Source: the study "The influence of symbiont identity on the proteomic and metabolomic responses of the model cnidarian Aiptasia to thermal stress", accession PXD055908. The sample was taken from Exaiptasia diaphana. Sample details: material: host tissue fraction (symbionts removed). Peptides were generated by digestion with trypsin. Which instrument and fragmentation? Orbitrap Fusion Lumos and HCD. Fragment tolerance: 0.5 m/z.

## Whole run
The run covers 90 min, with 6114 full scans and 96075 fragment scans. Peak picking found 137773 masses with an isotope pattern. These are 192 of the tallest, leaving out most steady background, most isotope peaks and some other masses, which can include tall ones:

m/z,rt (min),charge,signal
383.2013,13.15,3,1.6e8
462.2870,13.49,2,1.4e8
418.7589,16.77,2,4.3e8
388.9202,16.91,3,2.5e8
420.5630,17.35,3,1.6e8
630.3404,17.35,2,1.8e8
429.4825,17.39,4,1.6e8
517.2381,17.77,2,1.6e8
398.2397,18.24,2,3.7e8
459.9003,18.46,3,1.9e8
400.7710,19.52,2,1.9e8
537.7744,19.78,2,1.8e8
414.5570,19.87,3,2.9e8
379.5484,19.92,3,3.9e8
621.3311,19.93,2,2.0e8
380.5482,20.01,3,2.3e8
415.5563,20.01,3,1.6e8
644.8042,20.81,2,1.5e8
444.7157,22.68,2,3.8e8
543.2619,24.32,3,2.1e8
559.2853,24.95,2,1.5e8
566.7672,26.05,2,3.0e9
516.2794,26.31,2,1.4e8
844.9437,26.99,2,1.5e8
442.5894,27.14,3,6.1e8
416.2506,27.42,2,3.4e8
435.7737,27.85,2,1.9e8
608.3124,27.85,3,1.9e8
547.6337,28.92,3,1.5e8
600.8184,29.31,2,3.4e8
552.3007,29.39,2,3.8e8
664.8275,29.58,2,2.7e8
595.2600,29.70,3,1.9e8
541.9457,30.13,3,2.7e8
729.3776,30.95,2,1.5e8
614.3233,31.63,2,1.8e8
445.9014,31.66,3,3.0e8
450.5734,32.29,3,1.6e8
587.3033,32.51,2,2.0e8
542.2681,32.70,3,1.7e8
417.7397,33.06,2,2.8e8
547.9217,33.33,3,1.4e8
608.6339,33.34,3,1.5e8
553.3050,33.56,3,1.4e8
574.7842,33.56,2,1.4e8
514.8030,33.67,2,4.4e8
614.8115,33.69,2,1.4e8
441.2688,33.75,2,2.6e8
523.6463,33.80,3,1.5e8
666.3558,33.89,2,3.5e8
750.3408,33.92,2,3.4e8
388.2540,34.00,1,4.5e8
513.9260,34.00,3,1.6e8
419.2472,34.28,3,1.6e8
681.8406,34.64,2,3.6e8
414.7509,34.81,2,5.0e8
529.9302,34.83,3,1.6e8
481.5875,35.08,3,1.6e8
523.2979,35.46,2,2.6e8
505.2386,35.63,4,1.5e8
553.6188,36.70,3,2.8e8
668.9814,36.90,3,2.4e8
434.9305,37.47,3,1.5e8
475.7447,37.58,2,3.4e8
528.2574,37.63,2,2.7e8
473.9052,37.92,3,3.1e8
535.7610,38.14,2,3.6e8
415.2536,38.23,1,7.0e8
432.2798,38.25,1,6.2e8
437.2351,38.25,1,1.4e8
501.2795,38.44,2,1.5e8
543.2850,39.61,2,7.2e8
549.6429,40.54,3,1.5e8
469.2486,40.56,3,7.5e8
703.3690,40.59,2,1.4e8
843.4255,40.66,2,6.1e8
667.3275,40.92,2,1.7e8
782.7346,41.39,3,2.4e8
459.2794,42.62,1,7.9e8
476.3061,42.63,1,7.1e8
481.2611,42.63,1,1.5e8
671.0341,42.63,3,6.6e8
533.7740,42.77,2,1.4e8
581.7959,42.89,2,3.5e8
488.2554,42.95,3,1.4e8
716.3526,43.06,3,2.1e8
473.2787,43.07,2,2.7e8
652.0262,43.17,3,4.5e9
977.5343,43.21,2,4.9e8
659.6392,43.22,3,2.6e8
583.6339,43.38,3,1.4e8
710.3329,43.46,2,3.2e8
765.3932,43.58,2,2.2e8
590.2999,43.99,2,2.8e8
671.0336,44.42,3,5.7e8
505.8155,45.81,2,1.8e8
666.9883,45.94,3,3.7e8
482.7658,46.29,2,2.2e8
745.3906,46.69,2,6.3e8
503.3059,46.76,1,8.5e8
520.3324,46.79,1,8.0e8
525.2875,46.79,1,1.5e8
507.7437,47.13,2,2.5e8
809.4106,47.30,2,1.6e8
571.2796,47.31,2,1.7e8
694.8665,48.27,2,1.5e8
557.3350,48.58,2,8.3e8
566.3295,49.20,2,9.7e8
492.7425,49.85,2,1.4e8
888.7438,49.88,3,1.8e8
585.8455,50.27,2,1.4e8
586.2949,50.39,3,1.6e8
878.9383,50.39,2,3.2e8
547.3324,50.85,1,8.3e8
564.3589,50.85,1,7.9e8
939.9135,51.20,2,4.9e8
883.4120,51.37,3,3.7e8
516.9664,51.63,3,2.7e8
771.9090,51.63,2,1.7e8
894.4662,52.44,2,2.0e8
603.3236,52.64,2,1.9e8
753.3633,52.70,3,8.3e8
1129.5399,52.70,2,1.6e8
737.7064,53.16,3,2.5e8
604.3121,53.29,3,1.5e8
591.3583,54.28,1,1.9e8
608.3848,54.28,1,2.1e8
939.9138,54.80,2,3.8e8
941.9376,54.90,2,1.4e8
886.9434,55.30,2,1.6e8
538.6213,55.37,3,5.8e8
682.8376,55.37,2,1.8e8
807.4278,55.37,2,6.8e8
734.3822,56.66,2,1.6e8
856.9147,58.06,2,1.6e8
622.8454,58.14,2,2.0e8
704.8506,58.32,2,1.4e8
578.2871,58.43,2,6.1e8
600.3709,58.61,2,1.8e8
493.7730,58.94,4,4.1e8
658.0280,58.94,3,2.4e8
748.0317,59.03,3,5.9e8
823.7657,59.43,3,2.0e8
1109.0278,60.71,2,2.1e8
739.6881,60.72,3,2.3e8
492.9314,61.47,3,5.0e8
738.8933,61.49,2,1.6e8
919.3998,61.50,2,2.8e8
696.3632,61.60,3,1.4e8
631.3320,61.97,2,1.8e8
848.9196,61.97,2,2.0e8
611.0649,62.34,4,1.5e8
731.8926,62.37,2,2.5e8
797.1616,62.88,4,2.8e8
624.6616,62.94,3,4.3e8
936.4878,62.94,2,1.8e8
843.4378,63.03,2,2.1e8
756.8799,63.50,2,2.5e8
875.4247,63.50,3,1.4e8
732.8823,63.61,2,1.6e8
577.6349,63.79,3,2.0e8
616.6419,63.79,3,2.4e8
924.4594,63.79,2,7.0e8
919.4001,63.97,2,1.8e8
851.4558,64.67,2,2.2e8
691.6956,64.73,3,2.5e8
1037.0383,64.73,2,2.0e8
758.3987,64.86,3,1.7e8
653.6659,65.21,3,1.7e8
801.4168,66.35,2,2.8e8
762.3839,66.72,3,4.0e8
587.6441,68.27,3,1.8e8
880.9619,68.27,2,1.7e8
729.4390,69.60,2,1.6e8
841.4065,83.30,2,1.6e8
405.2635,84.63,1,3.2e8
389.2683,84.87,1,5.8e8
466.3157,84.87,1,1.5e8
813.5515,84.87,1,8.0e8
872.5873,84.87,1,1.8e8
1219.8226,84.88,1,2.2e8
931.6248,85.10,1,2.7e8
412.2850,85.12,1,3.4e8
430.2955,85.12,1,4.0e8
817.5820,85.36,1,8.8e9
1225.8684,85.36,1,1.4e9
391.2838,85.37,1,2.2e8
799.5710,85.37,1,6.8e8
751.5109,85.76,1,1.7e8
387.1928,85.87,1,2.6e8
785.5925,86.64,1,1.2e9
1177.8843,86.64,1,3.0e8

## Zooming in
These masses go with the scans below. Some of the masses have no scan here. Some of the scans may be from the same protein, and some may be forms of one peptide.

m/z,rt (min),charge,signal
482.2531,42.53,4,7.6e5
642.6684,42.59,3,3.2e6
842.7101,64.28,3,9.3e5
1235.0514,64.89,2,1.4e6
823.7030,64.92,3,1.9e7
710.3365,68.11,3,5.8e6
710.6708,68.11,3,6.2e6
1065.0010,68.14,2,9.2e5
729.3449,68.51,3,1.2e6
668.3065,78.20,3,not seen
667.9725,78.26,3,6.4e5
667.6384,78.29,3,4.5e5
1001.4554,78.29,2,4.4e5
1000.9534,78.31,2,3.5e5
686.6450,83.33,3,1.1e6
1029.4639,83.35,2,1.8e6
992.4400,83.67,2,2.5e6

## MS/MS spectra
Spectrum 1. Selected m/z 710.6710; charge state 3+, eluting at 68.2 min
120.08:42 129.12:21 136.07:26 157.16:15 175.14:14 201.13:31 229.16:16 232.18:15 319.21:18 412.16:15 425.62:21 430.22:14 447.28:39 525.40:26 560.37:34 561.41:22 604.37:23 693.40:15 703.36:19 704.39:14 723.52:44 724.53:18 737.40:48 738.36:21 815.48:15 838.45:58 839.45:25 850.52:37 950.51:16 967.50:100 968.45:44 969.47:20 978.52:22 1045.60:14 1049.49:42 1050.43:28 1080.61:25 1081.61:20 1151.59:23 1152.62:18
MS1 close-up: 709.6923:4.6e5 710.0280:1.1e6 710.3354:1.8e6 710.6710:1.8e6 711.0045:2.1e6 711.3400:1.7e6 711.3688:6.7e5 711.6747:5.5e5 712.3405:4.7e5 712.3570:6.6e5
Putative IDs:
- KC(cam)DFEGLQAIEDYLQSGR via the M+1 peak (99%)
Protein: GST C-terminal domain-containing protein (A0A913XX41)
Peak identities: 120.08: immonium F; 136.07: immonium Y; 157.16: y1-H2O; 175.14: y1; 232.18: y2; 319.21: y3; 430.22: y4-NH3; 447.28: y4; 525.40: b9^2; 560.37: y5; 723.52: y6; 724.53: y6 iso1; 737.40: b6; 738.36: b6 iso1; 838.45: y7; 839.45: y7 iso1; 850.52: b7; 950.51: y8-NH3 or a8; 967.50: y8; 968.45: y8 iso1; 978.52: b8; 1049.49: b9; 1050.43: b9 iso1; 1080.61: y9; 1081.61: y9 iso1; 1151.59: y10; 1152.62: y10 iso1

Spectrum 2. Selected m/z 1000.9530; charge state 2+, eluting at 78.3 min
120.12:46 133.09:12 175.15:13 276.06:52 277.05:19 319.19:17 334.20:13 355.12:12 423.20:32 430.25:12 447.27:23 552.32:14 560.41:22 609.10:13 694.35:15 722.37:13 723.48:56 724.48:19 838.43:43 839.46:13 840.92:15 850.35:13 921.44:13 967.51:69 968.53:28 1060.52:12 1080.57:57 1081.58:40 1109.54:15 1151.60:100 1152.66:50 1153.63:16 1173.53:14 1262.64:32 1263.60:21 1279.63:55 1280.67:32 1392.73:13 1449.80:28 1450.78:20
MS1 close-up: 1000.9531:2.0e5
Putative IDs:
- C(cam)DFEGLQAIEDYLQSGR (99%)
Protein: GST C-terminal domain-containing protein (A0A913XX41)
Peak identities: 120.12: immonium F; 133.09: a1; 175.15: y1; 276.06: b2; 319.19: y3; 423.20: b3; 430.25: y4-NH3; 447.27: y4; 552.32: b4; 560.41: y5; 609.10: b5; 694.35: a6; 722.37: b6; 723.48: y6; 724.48: y6 iso1; 838.43: y7; 839.46: y7 iso1; 850.35: b7; 921.44: b8; 967.51: y8; 968.53: y8 iso1; 1080.57: y9; 1081.58: y9 iso1; 1151.60: y10; 1152.66: y10 iso1; 1262.64: y11-NH3; 1263.60: y11-NH3 iso1; 1279.63: y11; 1280.67: y11 iso1; 1392.73: y12; 1449.80: y13; 1450.78: y13 iso1

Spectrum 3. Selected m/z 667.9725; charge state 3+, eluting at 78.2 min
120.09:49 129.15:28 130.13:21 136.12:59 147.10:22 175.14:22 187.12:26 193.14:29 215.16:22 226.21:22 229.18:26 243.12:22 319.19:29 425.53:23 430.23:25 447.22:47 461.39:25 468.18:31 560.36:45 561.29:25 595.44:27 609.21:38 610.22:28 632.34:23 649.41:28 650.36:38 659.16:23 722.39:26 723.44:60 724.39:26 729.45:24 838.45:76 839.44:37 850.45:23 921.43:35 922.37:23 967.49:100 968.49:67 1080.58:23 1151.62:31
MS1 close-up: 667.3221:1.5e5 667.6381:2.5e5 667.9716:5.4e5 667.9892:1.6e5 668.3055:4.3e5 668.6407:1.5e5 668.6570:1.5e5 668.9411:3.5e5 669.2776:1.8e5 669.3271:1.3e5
Putative IDs:
- C(cam)DFEGLQAIEDYLQSGR via the M+1 peak (99%)
Protein: GST C-terminal domain-containing protein (A0A913XX41)
Peak identities: 120.09: immonium F; 136.12: immonium Y; 175.14: y1; 215.16: y2-NH3; 319.19: y3; 430.23: y4-NH3; 447.22: y4; 461.39: b8^2; 560.36: y5; 609.21: b5; 722.39: b6; 723.44: y6; 724.39: y6 iso1; 838.45: y7; 839.44: y7 iso1; 850.45: b7; 921.43: b8; 922.37: b8 iso1; 967.49: y8; 968.49: y8 iso1; 1080.58: y9; 1151.62: y10

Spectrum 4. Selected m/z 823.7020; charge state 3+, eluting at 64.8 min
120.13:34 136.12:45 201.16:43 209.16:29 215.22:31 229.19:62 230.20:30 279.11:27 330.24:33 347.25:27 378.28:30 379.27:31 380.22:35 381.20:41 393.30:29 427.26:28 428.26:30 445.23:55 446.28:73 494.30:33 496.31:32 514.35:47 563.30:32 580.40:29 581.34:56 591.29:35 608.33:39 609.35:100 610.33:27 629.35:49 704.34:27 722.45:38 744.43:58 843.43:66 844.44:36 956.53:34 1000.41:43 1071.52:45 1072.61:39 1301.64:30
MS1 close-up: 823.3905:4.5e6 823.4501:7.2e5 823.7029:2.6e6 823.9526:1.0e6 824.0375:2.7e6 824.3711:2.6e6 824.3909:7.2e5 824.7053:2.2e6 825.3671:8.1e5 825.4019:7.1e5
Putative IDs:
- AHPAFNTTC(cam)PATEDIVDFFC(cam)R (90%)
Protein: GST C-terminal domain-containing protein (A0A913XX41)
Peak identities: 120.13: immonium F; 209.16: b2; 629.35: y4; 744.43: y5; 843.43: y6; 844.44: y6 iso1; 956.53: y7; 1000.41: b9; 1071.52: y8; 1301.64: y10

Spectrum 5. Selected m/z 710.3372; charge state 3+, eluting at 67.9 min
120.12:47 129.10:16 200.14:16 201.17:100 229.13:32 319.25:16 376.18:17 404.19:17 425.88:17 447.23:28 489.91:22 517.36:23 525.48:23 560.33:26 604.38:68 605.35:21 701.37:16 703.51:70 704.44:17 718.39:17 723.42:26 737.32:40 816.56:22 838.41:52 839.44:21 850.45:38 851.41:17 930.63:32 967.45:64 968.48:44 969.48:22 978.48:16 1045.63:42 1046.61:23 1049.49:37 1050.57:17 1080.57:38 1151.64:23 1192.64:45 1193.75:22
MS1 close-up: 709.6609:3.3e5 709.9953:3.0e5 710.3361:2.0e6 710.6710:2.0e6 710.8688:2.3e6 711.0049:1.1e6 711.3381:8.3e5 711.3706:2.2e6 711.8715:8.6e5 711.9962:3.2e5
Relative to scan 2, the neutral mass is about 128.10 Da heavier. The peaks in common include that scan's y3, y4, y5, y6, y7, y8, y9 and y10. Moved by the same mass: scan 2's b2 to 404.19 (b3 here), b5 to 737.32 (b6 here), b6 to 850.45 (b7 here), b7 to 978.48 (b8 here), b8 to 1049.49 (b9 here).
Putative IDs:
- KC(cam)DFEGLQAIEDYLQSGR (99%)
Protein: GST C-terminal domain-containing protein (A0A913XX41)
Peak identities: 120.12: immonium F; 319.25: y3; 376.18: a3; 404.19: b3; 425.88: b7^2; 447.23: y4; 489.91: b8^2; 525.48: b9^2; 560.33: y5; 723.42: y6; 737.32: b6; 838.41: y7; 839.44: y7 iso1; 850.45: b7; 851.41: b7 iso1; 967.45: y8; 968.48: y8 iso1; 978.48: b8; 1049.49: b9; 1050.57: b9 iso1; 1080.57: y9; 1151.64: y10

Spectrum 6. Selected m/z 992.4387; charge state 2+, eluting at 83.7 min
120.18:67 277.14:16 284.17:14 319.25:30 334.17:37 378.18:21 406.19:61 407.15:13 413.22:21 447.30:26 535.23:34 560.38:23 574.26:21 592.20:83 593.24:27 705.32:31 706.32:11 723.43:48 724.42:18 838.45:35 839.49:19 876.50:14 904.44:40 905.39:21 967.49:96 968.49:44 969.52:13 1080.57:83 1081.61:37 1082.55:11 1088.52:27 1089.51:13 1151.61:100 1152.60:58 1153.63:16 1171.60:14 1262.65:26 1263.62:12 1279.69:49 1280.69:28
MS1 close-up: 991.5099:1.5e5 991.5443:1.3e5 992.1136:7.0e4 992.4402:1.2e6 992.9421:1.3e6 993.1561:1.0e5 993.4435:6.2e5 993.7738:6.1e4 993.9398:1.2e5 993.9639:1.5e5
Relative to scan 2, the neutral mass is about 17.03 Da lighter. Recurring here: scan 2's y4, y5, y6, y7, y8, y9, y10 and y11. Moved by the same mass: scan 2's b3 to 406.19, b4 to 535.23, b5 to 592.20, b6 to 705.32, b8 to 904.44.
Putative IDs:
- C(pyrocam)DFEGLQAIEDYLQSGR (70%)
Protein: GST C-terminal domain-containing protein (A0A913XX41), if the peptide is right
Peak identities: 120.18: immonium F; 319.25: y3; 378.18: a3; 406.19: b3; 407.15: b3 iso1; 447.30: y4; 535.23: b4; 560.38: y5; 574.26: b5-H2O; 592.20: b5; 593.24: b5 iso1; 705.32: b6; 706.32: b6 iso1; 723.43: y6; 724.42: y6 iso1; 838.45: y7; 839.49: y7 iso1; 904.44: b8; 905.39: b8 iso1; 967.49: y8; 968.49: y8 iso1; 1080.57: y9; 1081.61: y9 iso1; 1151.61: y10; 1152.60: y10 iso1; 1262.65: y11-NH3; 1263.62: y11-NH3 iso1; 1279.69: y11; 1280.69: y11 iso1

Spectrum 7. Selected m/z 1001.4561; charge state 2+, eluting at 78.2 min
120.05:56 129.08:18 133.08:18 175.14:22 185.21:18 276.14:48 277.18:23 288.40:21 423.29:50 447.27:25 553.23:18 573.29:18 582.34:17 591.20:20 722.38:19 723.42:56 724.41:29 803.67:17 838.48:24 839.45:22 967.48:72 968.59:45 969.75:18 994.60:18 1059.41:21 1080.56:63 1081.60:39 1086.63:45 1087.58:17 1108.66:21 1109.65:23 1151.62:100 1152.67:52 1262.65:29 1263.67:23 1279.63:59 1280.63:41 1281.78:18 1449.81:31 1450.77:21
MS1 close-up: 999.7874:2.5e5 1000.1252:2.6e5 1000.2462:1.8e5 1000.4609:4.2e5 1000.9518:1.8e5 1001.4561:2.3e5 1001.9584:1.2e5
Putative IDs:
- C(cam)DFEGLQAIEDYLQSGR via the M+1 peak (99%)
Protein: GST C-terminal domain-containing protein (A0A913XX41)
Peak identities: 120.05: immonium F; 133.08: a1; 175.14: y1; 276.14: b2; 423.29: b3; 447.27: y4; 591.20: b5-H2O; 722.38: b6; 723.42: y6; 724.41: y6 iso1; 838.48: y7; 967.48: y8; 968.59: y8 iso1; 1080.56: y9; 1081.60: y9 iso1; 1151.62: y10; 1152.67: y10 iso1; 1262.65: y11-NH3; 1263.67: y11-NH3 iso1; 1279.63: y11; 1280.63: y11 iso1; 1449.81: y13; 1450.77: y13 iso1

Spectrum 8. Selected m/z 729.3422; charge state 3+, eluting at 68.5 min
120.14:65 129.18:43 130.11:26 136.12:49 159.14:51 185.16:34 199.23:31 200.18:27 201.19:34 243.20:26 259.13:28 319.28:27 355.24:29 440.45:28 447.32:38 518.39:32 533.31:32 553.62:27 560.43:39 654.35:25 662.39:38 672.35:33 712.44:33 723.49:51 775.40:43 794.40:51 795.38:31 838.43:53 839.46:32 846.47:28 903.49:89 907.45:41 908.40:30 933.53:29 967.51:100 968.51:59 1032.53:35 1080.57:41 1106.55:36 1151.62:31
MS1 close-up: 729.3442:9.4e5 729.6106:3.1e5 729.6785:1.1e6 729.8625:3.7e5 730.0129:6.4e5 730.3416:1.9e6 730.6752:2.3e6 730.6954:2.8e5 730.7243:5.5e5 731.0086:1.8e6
Putative IDs:
- KC(cam)DFE(cam)GLQAIEDYLQSGR (45%)
- KC(cam)D(cam)FEGLQAIEDYLQSGR (20%)
- (cam)-KC(cam)DFEGLQAIEDYLQSGR (5%)
Protein: GST C-terminal domain-containing protein (A0A913XX41), if the peptide is right
Peak identities (best match): 120.14: immonium F; 136.12: immonium Y; 319.28: y3; 447.32: y4; 518.39: b8^2; 533.31: b4-H2O; 553.62: b9^2; 560.43: y5; 794.40: b6; 795.38: b6 iso1; 838.43: y7; 839.46: y7 iso1; 907.45: b7; 908.40: b7 iso1; 967.51: y8; 968.51: y8 iso1; 1080.57: y9; 1106.55: b9; 1151.62: y10

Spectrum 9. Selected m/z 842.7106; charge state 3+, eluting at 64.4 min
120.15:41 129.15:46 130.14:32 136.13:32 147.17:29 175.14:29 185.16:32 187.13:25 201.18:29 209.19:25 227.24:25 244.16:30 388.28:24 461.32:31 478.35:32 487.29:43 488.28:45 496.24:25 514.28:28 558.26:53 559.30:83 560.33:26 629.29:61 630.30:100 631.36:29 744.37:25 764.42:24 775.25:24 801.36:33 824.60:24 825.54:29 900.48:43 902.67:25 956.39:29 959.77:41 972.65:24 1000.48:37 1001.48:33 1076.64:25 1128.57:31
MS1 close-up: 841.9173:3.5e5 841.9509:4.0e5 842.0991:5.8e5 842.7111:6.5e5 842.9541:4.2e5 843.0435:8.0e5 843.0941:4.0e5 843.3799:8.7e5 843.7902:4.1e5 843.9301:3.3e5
Putative IDs:
- AHPAFNTTC(cam)PATEDIVD(cam)FFC(cam)R (25%)
- AHPAFNTTC(cam)PATED(cam)IVDFFC(cam)R (10%)
Protein: GST C-terminal domain-containing protein (A0A913XX41), if the peptide is right
Peak identities (best match): 120.15: immonium F; 175.14: y1; 209.19: b2; 496.24: a5; 629.29: y4; 801.36: y5; 900.48: y6; 1000.48: b9; 1128.57: y8

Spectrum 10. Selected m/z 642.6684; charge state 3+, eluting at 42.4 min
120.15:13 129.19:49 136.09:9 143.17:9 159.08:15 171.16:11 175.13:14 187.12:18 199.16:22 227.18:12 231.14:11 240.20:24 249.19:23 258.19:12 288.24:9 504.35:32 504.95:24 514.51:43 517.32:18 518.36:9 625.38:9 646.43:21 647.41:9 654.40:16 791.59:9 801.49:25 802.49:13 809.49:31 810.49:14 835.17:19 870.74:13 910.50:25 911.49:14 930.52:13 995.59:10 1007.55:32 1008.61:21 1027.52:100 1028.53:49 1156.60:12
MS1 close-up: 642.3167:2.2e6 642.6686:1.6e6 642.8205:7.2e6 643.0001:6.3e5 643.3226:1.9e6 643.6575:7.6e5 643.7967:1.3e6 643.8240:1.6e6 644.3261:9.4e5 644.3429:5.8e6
Putative IDs: none found

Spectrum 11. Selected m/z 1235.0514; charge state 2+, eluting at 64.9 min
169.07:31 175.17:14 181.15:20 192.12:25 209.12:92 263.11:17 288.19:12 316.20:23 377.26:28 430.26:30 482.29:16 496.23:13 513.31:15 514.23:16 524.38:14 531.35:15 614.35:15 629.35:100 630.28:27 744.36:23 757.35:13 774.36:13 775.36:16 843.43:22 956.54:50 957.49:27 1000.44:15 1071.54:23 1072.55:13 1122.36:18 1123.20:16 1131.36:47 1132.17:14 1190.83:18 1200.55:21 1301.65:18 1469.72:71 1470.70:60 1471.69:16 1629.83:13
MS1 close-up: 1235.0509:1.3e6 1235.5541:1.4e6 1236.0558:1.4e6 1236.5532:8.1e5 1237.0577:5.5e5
Same neutral mass as scan 4, in a different charge state and at about the same time. Recurring here: that scan's b2, b9, y4, y5, y6, y7, y8 and y10.
Putative IDs:
- AHPAFNTTC(cam)PATEDIVDFFC(cam)R (99%)
Protein: GST C-terminal domain-containing protein (A0A913XX41)
Peak identities: 175.17: y1; 181.15: a2; 192.12: b2-NH3; 209.12: b2; 288.19: b3-H2O; 377.26: b4; 482.29: y3; 496.23: a5; 524.38: b5; 629.35: y4; 630.28: y4 iso1; 744.36: y5; 757.35: b14^2; 843.43: y6; 956.54: y7; 957.49: y7 iso1; 1000.44: b9; 1071.54: y8; 1072.55: y8 iso1; 1131.36: y19^2; 1200.55: y9; 1301.65: y10; 1469.72: y12; 1470.70: y12 iso1; 1629.83: y13

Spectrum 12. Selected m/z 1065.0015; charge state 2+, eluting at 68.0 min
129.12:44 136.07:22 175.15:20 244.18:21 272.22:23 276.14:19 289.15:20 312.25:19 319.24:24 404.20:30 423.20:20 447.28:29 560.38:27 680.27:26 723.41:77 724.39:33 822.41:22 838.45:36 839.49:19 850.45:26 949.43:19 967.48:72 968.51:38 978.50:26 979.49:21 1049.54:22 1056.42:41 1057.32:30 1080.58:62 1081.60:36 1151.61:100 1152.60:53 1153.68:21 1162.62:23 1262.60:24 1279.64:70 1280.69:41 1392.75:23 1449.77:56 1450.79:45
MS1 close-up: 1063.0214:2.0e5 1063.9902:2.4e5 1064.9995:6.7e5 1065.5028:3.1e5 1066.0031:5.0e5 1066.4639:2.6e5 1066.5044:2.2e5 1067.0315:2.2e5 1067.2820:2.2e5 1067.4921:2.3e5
Same neutral mass as scan 5, in a different charge state and at about the same time. The peaks in common include scan 5's y3, y4, y5, y6, y7, y8, y9 and y10.
Putative IDs:
- KC(cam)DFEGLQAIEDYLQSGR (99%)
Protein: GST C-terminal domain-containing protein (A0A913XX41)
Peak identities: 136.07: immonium Y; 175.15: y1; 272.22: b2-NH3; 289.15: b2; 319.24: y3; 404.20: b3; 447.28: y4; 560.38: y5; 680.27: b5; 723.41: y6; 724.39: y6 iso1; 822.41: a7; 838.45: y7; 839.49: y7 iso1; 850.45: b7; 949.43: y8-H2O or b16^2; 967.48: y8; 968.51: y8 iso1; 978.50: b8; 979.49: b8 iso1; 1049.54: b9; 1056.42: p-H2O^2; 1080.58: y9; 1081.60: y9 iso1; 1151.61: y10; 1152.60: y10 iso1; 1162.62: b10; 1262.60: y11-NH3; 1279.64: y11; 1280.69: y11 iso1; 1392.75: y12; 1449.77: y13; 1450.79: y13 iso1

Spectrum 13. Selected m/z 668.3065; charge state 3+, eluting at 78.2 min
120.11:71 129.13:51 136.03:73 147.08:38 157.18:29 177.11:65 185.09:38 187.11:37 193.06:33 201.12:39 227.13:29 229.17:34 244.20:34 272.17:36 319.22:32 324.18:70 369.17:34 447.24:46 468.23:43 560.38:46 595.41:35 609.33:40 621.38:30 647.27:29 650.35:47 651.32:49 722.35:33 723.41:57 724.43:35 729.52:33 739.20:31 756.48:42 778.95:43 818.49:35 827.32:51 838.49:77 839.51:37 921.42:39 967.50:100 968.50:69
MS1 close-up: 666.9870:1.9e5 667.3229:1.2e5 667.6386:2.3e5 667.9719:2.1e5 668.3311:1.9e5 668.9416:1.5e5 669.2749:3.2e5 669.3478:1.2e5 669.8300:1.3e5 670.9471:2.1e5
Putative IDs:
- C(cam)DFEGLQAIEDYLQSGR via the M+2 peak (99%)
Protein: GST C-terminal domain-containing protein (A0A913XX41)
Peak identities: 120.11: immonium F; 136.03: immonium Y; 157.18: y1-H2O; 319.22: y3; 447.24: y4; 560.38: y5; 609.33: b5; 722.35: b6; 723.41: y6; 724.43: y6 iso1; 838.49: y7; 839.51: y7 iso1; 921.42: b8; 967.50: y8; 968.50: y8 iso1

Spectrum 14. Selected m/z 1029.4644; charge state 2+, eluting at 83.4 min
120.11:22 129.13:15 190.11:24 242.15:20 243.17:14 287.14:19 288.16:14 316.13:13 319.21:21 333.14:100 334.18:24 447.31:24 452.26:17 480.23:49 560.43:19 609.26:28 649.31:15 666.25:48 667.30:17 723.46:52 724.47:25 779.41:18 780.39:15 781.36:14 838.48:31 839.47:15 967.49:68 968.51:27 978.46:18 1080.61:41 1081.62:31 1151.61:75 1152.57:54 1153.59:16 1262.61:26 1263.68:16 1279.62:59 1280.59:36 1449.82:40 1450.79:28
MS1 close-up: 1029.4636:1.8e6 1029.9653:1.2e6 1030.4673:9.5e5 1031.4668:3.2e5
Relative to scan 2, the neutral mass is about 57.02 Da heavier. The peaks in common include scan 2's y5, y6, y7, y8, y9, y10, y11 and y13. Moved by the same mass: scan 2's b2 to 333.14, b3 to 480.23, b4 to 609.26, b5 to 666.25, b6 to 779.41.
Putative IDs:
- (cam)-C(cam)DFEGLQAIEDYLQSGR (65%)
- C(cam)D(cam)FEGLQAIEDYLQSGR (10%)
Protein: GST C-terminal domain-containing protein (A0A913XX41), if the peptide is right
Peak identities (best match): 120.11: immonium F; 190.11: a1; 316.13: b2-NH3; 319.21: y3; 333.14: b2; 447.31: y4; 452.26: a3; 480.23: b3; 560.43: y5; 609.26: b4; 666.25: b5; 667.30: b5 iso1; 723.46: y6; 724.47: y6 iso1; 779.41: b6; 838.48: y7; 839.47: y7 iso1; 967.49: y8; 968.51: y8 iso1; 978.46: b8; 1080.61: y9; 1081.62: y9 iso1; 1151.61: y10; 1152.57: y10 iso1; 1262.61: y11-NH3; 1263.68: y11-NH3 iso1; 1279.62: y11; 1280.59: y11 iso1; 1449.82: y13; 1450.79: y13 iso1

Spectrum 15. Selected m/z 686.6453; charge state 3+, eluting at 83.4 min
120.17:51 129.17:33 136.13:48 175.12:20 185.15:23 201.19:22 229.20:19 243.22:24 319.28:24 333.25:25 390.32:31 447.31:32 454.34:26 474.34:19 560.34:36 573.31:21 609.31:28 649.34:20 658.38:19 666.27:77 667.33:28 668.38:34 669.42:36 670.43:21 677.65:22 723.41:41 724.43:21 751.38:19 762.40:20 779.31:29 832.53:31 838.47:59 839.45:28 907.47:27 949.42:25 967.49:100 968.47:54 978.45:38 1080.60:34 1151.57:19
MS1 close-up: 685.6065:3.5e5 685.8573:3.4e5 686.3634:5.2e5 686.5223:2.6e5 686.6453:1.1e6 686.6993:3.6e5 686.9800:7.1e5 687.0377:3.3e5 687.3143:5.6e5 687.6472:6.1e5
Relative to scan 2, the neutral mass is about 57.02 Da heavier. Recurring here: scan 2's y3, y4, y5, y6, y7, y8, y9 and y10. Moved by the same mass: scan 2's b2 to 333.25, b4 to 609.31, b5 to 666.27, b6 to 779.31, b7 to 907.47.
Putative IDs:
- (cam)-C(cam)DFEGLQAIEDYLQSGR (65%)
- C(cam)D(cam)FEGLQAIEDYLQSGR (20%)
Protein: GST C-terminal domain-containing protein (A0A913XX41)
Peak identities (best match): 120.17: immonium F; 136.13: immonium Y; 175.12: y1; 319.28: y3; 333.25: b2; 390.32: b6^2; 447.31: y4; 454.34: b7^2; 560.34: y5; 609.31: b4; 666.27: b5; 667.33: b5 iso1; 668.38: b11^2; 723.41: y6; 724.43: y6 iso1; 751.38: a6; 779.31: b6; 838.47: y7; 839.45: y7 iso1; 907.47: b7; 967.49: y8; 968.47: y8 iso1; 978.45: b8; 1080.60: y9; 1151.57: y10

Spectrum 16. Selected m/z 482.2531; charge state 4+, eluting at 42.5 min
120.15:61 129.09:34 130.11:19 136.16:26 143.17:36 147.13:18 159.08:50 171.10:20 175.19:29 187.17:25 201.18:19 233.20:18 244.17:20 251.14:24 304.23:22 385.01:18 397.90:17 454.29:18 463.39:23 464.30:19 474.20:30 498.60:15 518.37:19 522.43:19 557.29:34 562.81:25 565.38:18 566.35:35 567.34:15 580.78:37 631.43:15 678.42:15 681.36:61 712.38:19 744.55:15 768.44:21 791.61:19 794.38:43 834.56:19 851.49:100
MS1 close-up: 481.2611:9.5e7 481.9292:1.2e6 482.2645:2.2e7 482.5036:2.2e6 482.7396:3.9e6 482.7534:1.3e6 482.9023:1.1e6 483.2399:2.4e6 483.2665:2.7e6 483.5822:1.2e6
Putative IDs:
- DAASDETLKGH(cam)LLTELR (60%)
- (cam)-DAASDETLKGHLLTELR (10%)
Protein: GST C-terminal domain-containing protein (A0A913XX41), if the peptide is right
Peak identities (best match): 159.08: a2; 175.19: y1; 187.17: b2; 498.60: y8^2; 518.37: y4; 557.29: y14^3; 562.81: y9^2; 580.78: y15^3; 631.43: y5; 744.55: y6; 791.61: y13^2

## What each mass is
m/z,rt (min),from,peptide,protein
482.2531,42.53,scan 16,DAASDETLKGH(cam)LLTELR (uncertain),"GST C-terminal domain-containing protein (A0A913XX41), if the peptide is right"
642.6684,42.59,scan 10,no label,-
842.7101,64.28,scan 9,AHPAFNTTC(cam)PATEDIVD(cam)FFC(cam)R (only a guess),"GST C-terminal domain-containing protein (A0A913XX41), if the peptide is right"
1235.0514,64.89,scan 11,AHPAFNTTC(cam)PATEDIVDFFC(cam)R,GST C-terminal domain-containing protein (A0A913XX41)
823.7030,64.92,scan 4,AHPAFNTTC(cam)PATEDIVDFFC(cam)R,GST C-terminal domain-containing protein (A0A913XX41)
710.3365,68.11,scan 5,KC(cam)DFEGLQAIEDYLQSGR,GST C-terminal domain-containing protein (A0A913XX41)
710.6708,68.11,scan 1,KC(cam)DFEGLQAIEDYLQSGR via the M+1 peak,GST C-terminal domain-containing protein (A0A913XX41)
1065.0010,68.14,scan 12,KC(cam)DFEGLQAIEDYLQSGR,GST C-terminal domain-containing protein (A0A913XX41)
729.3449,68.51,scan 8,KC(cam)DFE(cam)GLQAIEDYLQSGR (only a guess),"GST C-terminal domain-containing protein (A0A913XX41), if the peptide is right"
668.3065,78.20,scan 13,C(cam)DFEGLQAIEDYLQSGR via the M+2 peak,GST C-terminal domain-containing protein (A0A913XX41)
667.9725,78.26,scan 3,C(cam)DFEGLQAIEDYLQSGR via the M+1 peak,GST C-terminal domain-containing protein (A0A913XX41)
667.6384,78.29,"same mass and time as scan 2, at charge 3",C(cam)DFEGLQAIEDYLQSGR,GST C-terminal domain-containing protein (A0A913XX41)
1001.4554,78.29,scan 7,C(cam)DFEGLQAIEDYLQSGR via the M+1 peak,GST C-terminal domain-containing protein (A0A913XX41)
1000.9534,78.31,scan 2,C(cam)DFEGLQAIEDYLQSGR,GST C-terminal domain-containing protein (A0A913XX41)
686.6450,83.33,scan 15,(cam)-C(cam)DFEGLQAIEDYLQSGR (site uncertain),GST C-terminal domain-containing protein (A0A913XX41)
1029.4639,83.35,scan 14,(cam)-C(cam)DFEGLQAIEDYLQSGR (uncertain),"GST C-terminal domain-containing protein (A0A913XX41), if the peptide is right"
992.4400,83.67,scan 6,C(pyrocam)DFEGLQAIEDYLQSGR (uncertain),"GST C-terminal domain-containing protein (A0A913XX41), if the peptide is right"

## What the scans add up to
- Scans 1, 2, 3, 4, 5, 7, 11, 12, 13 and 15: 3 peptides of GST C-terminal domain-containing protein (A0A913XX41). These scans cover residues 195-233 of its 269 residues. Scans 6, 8, 9, 14 and 16 may belong here too.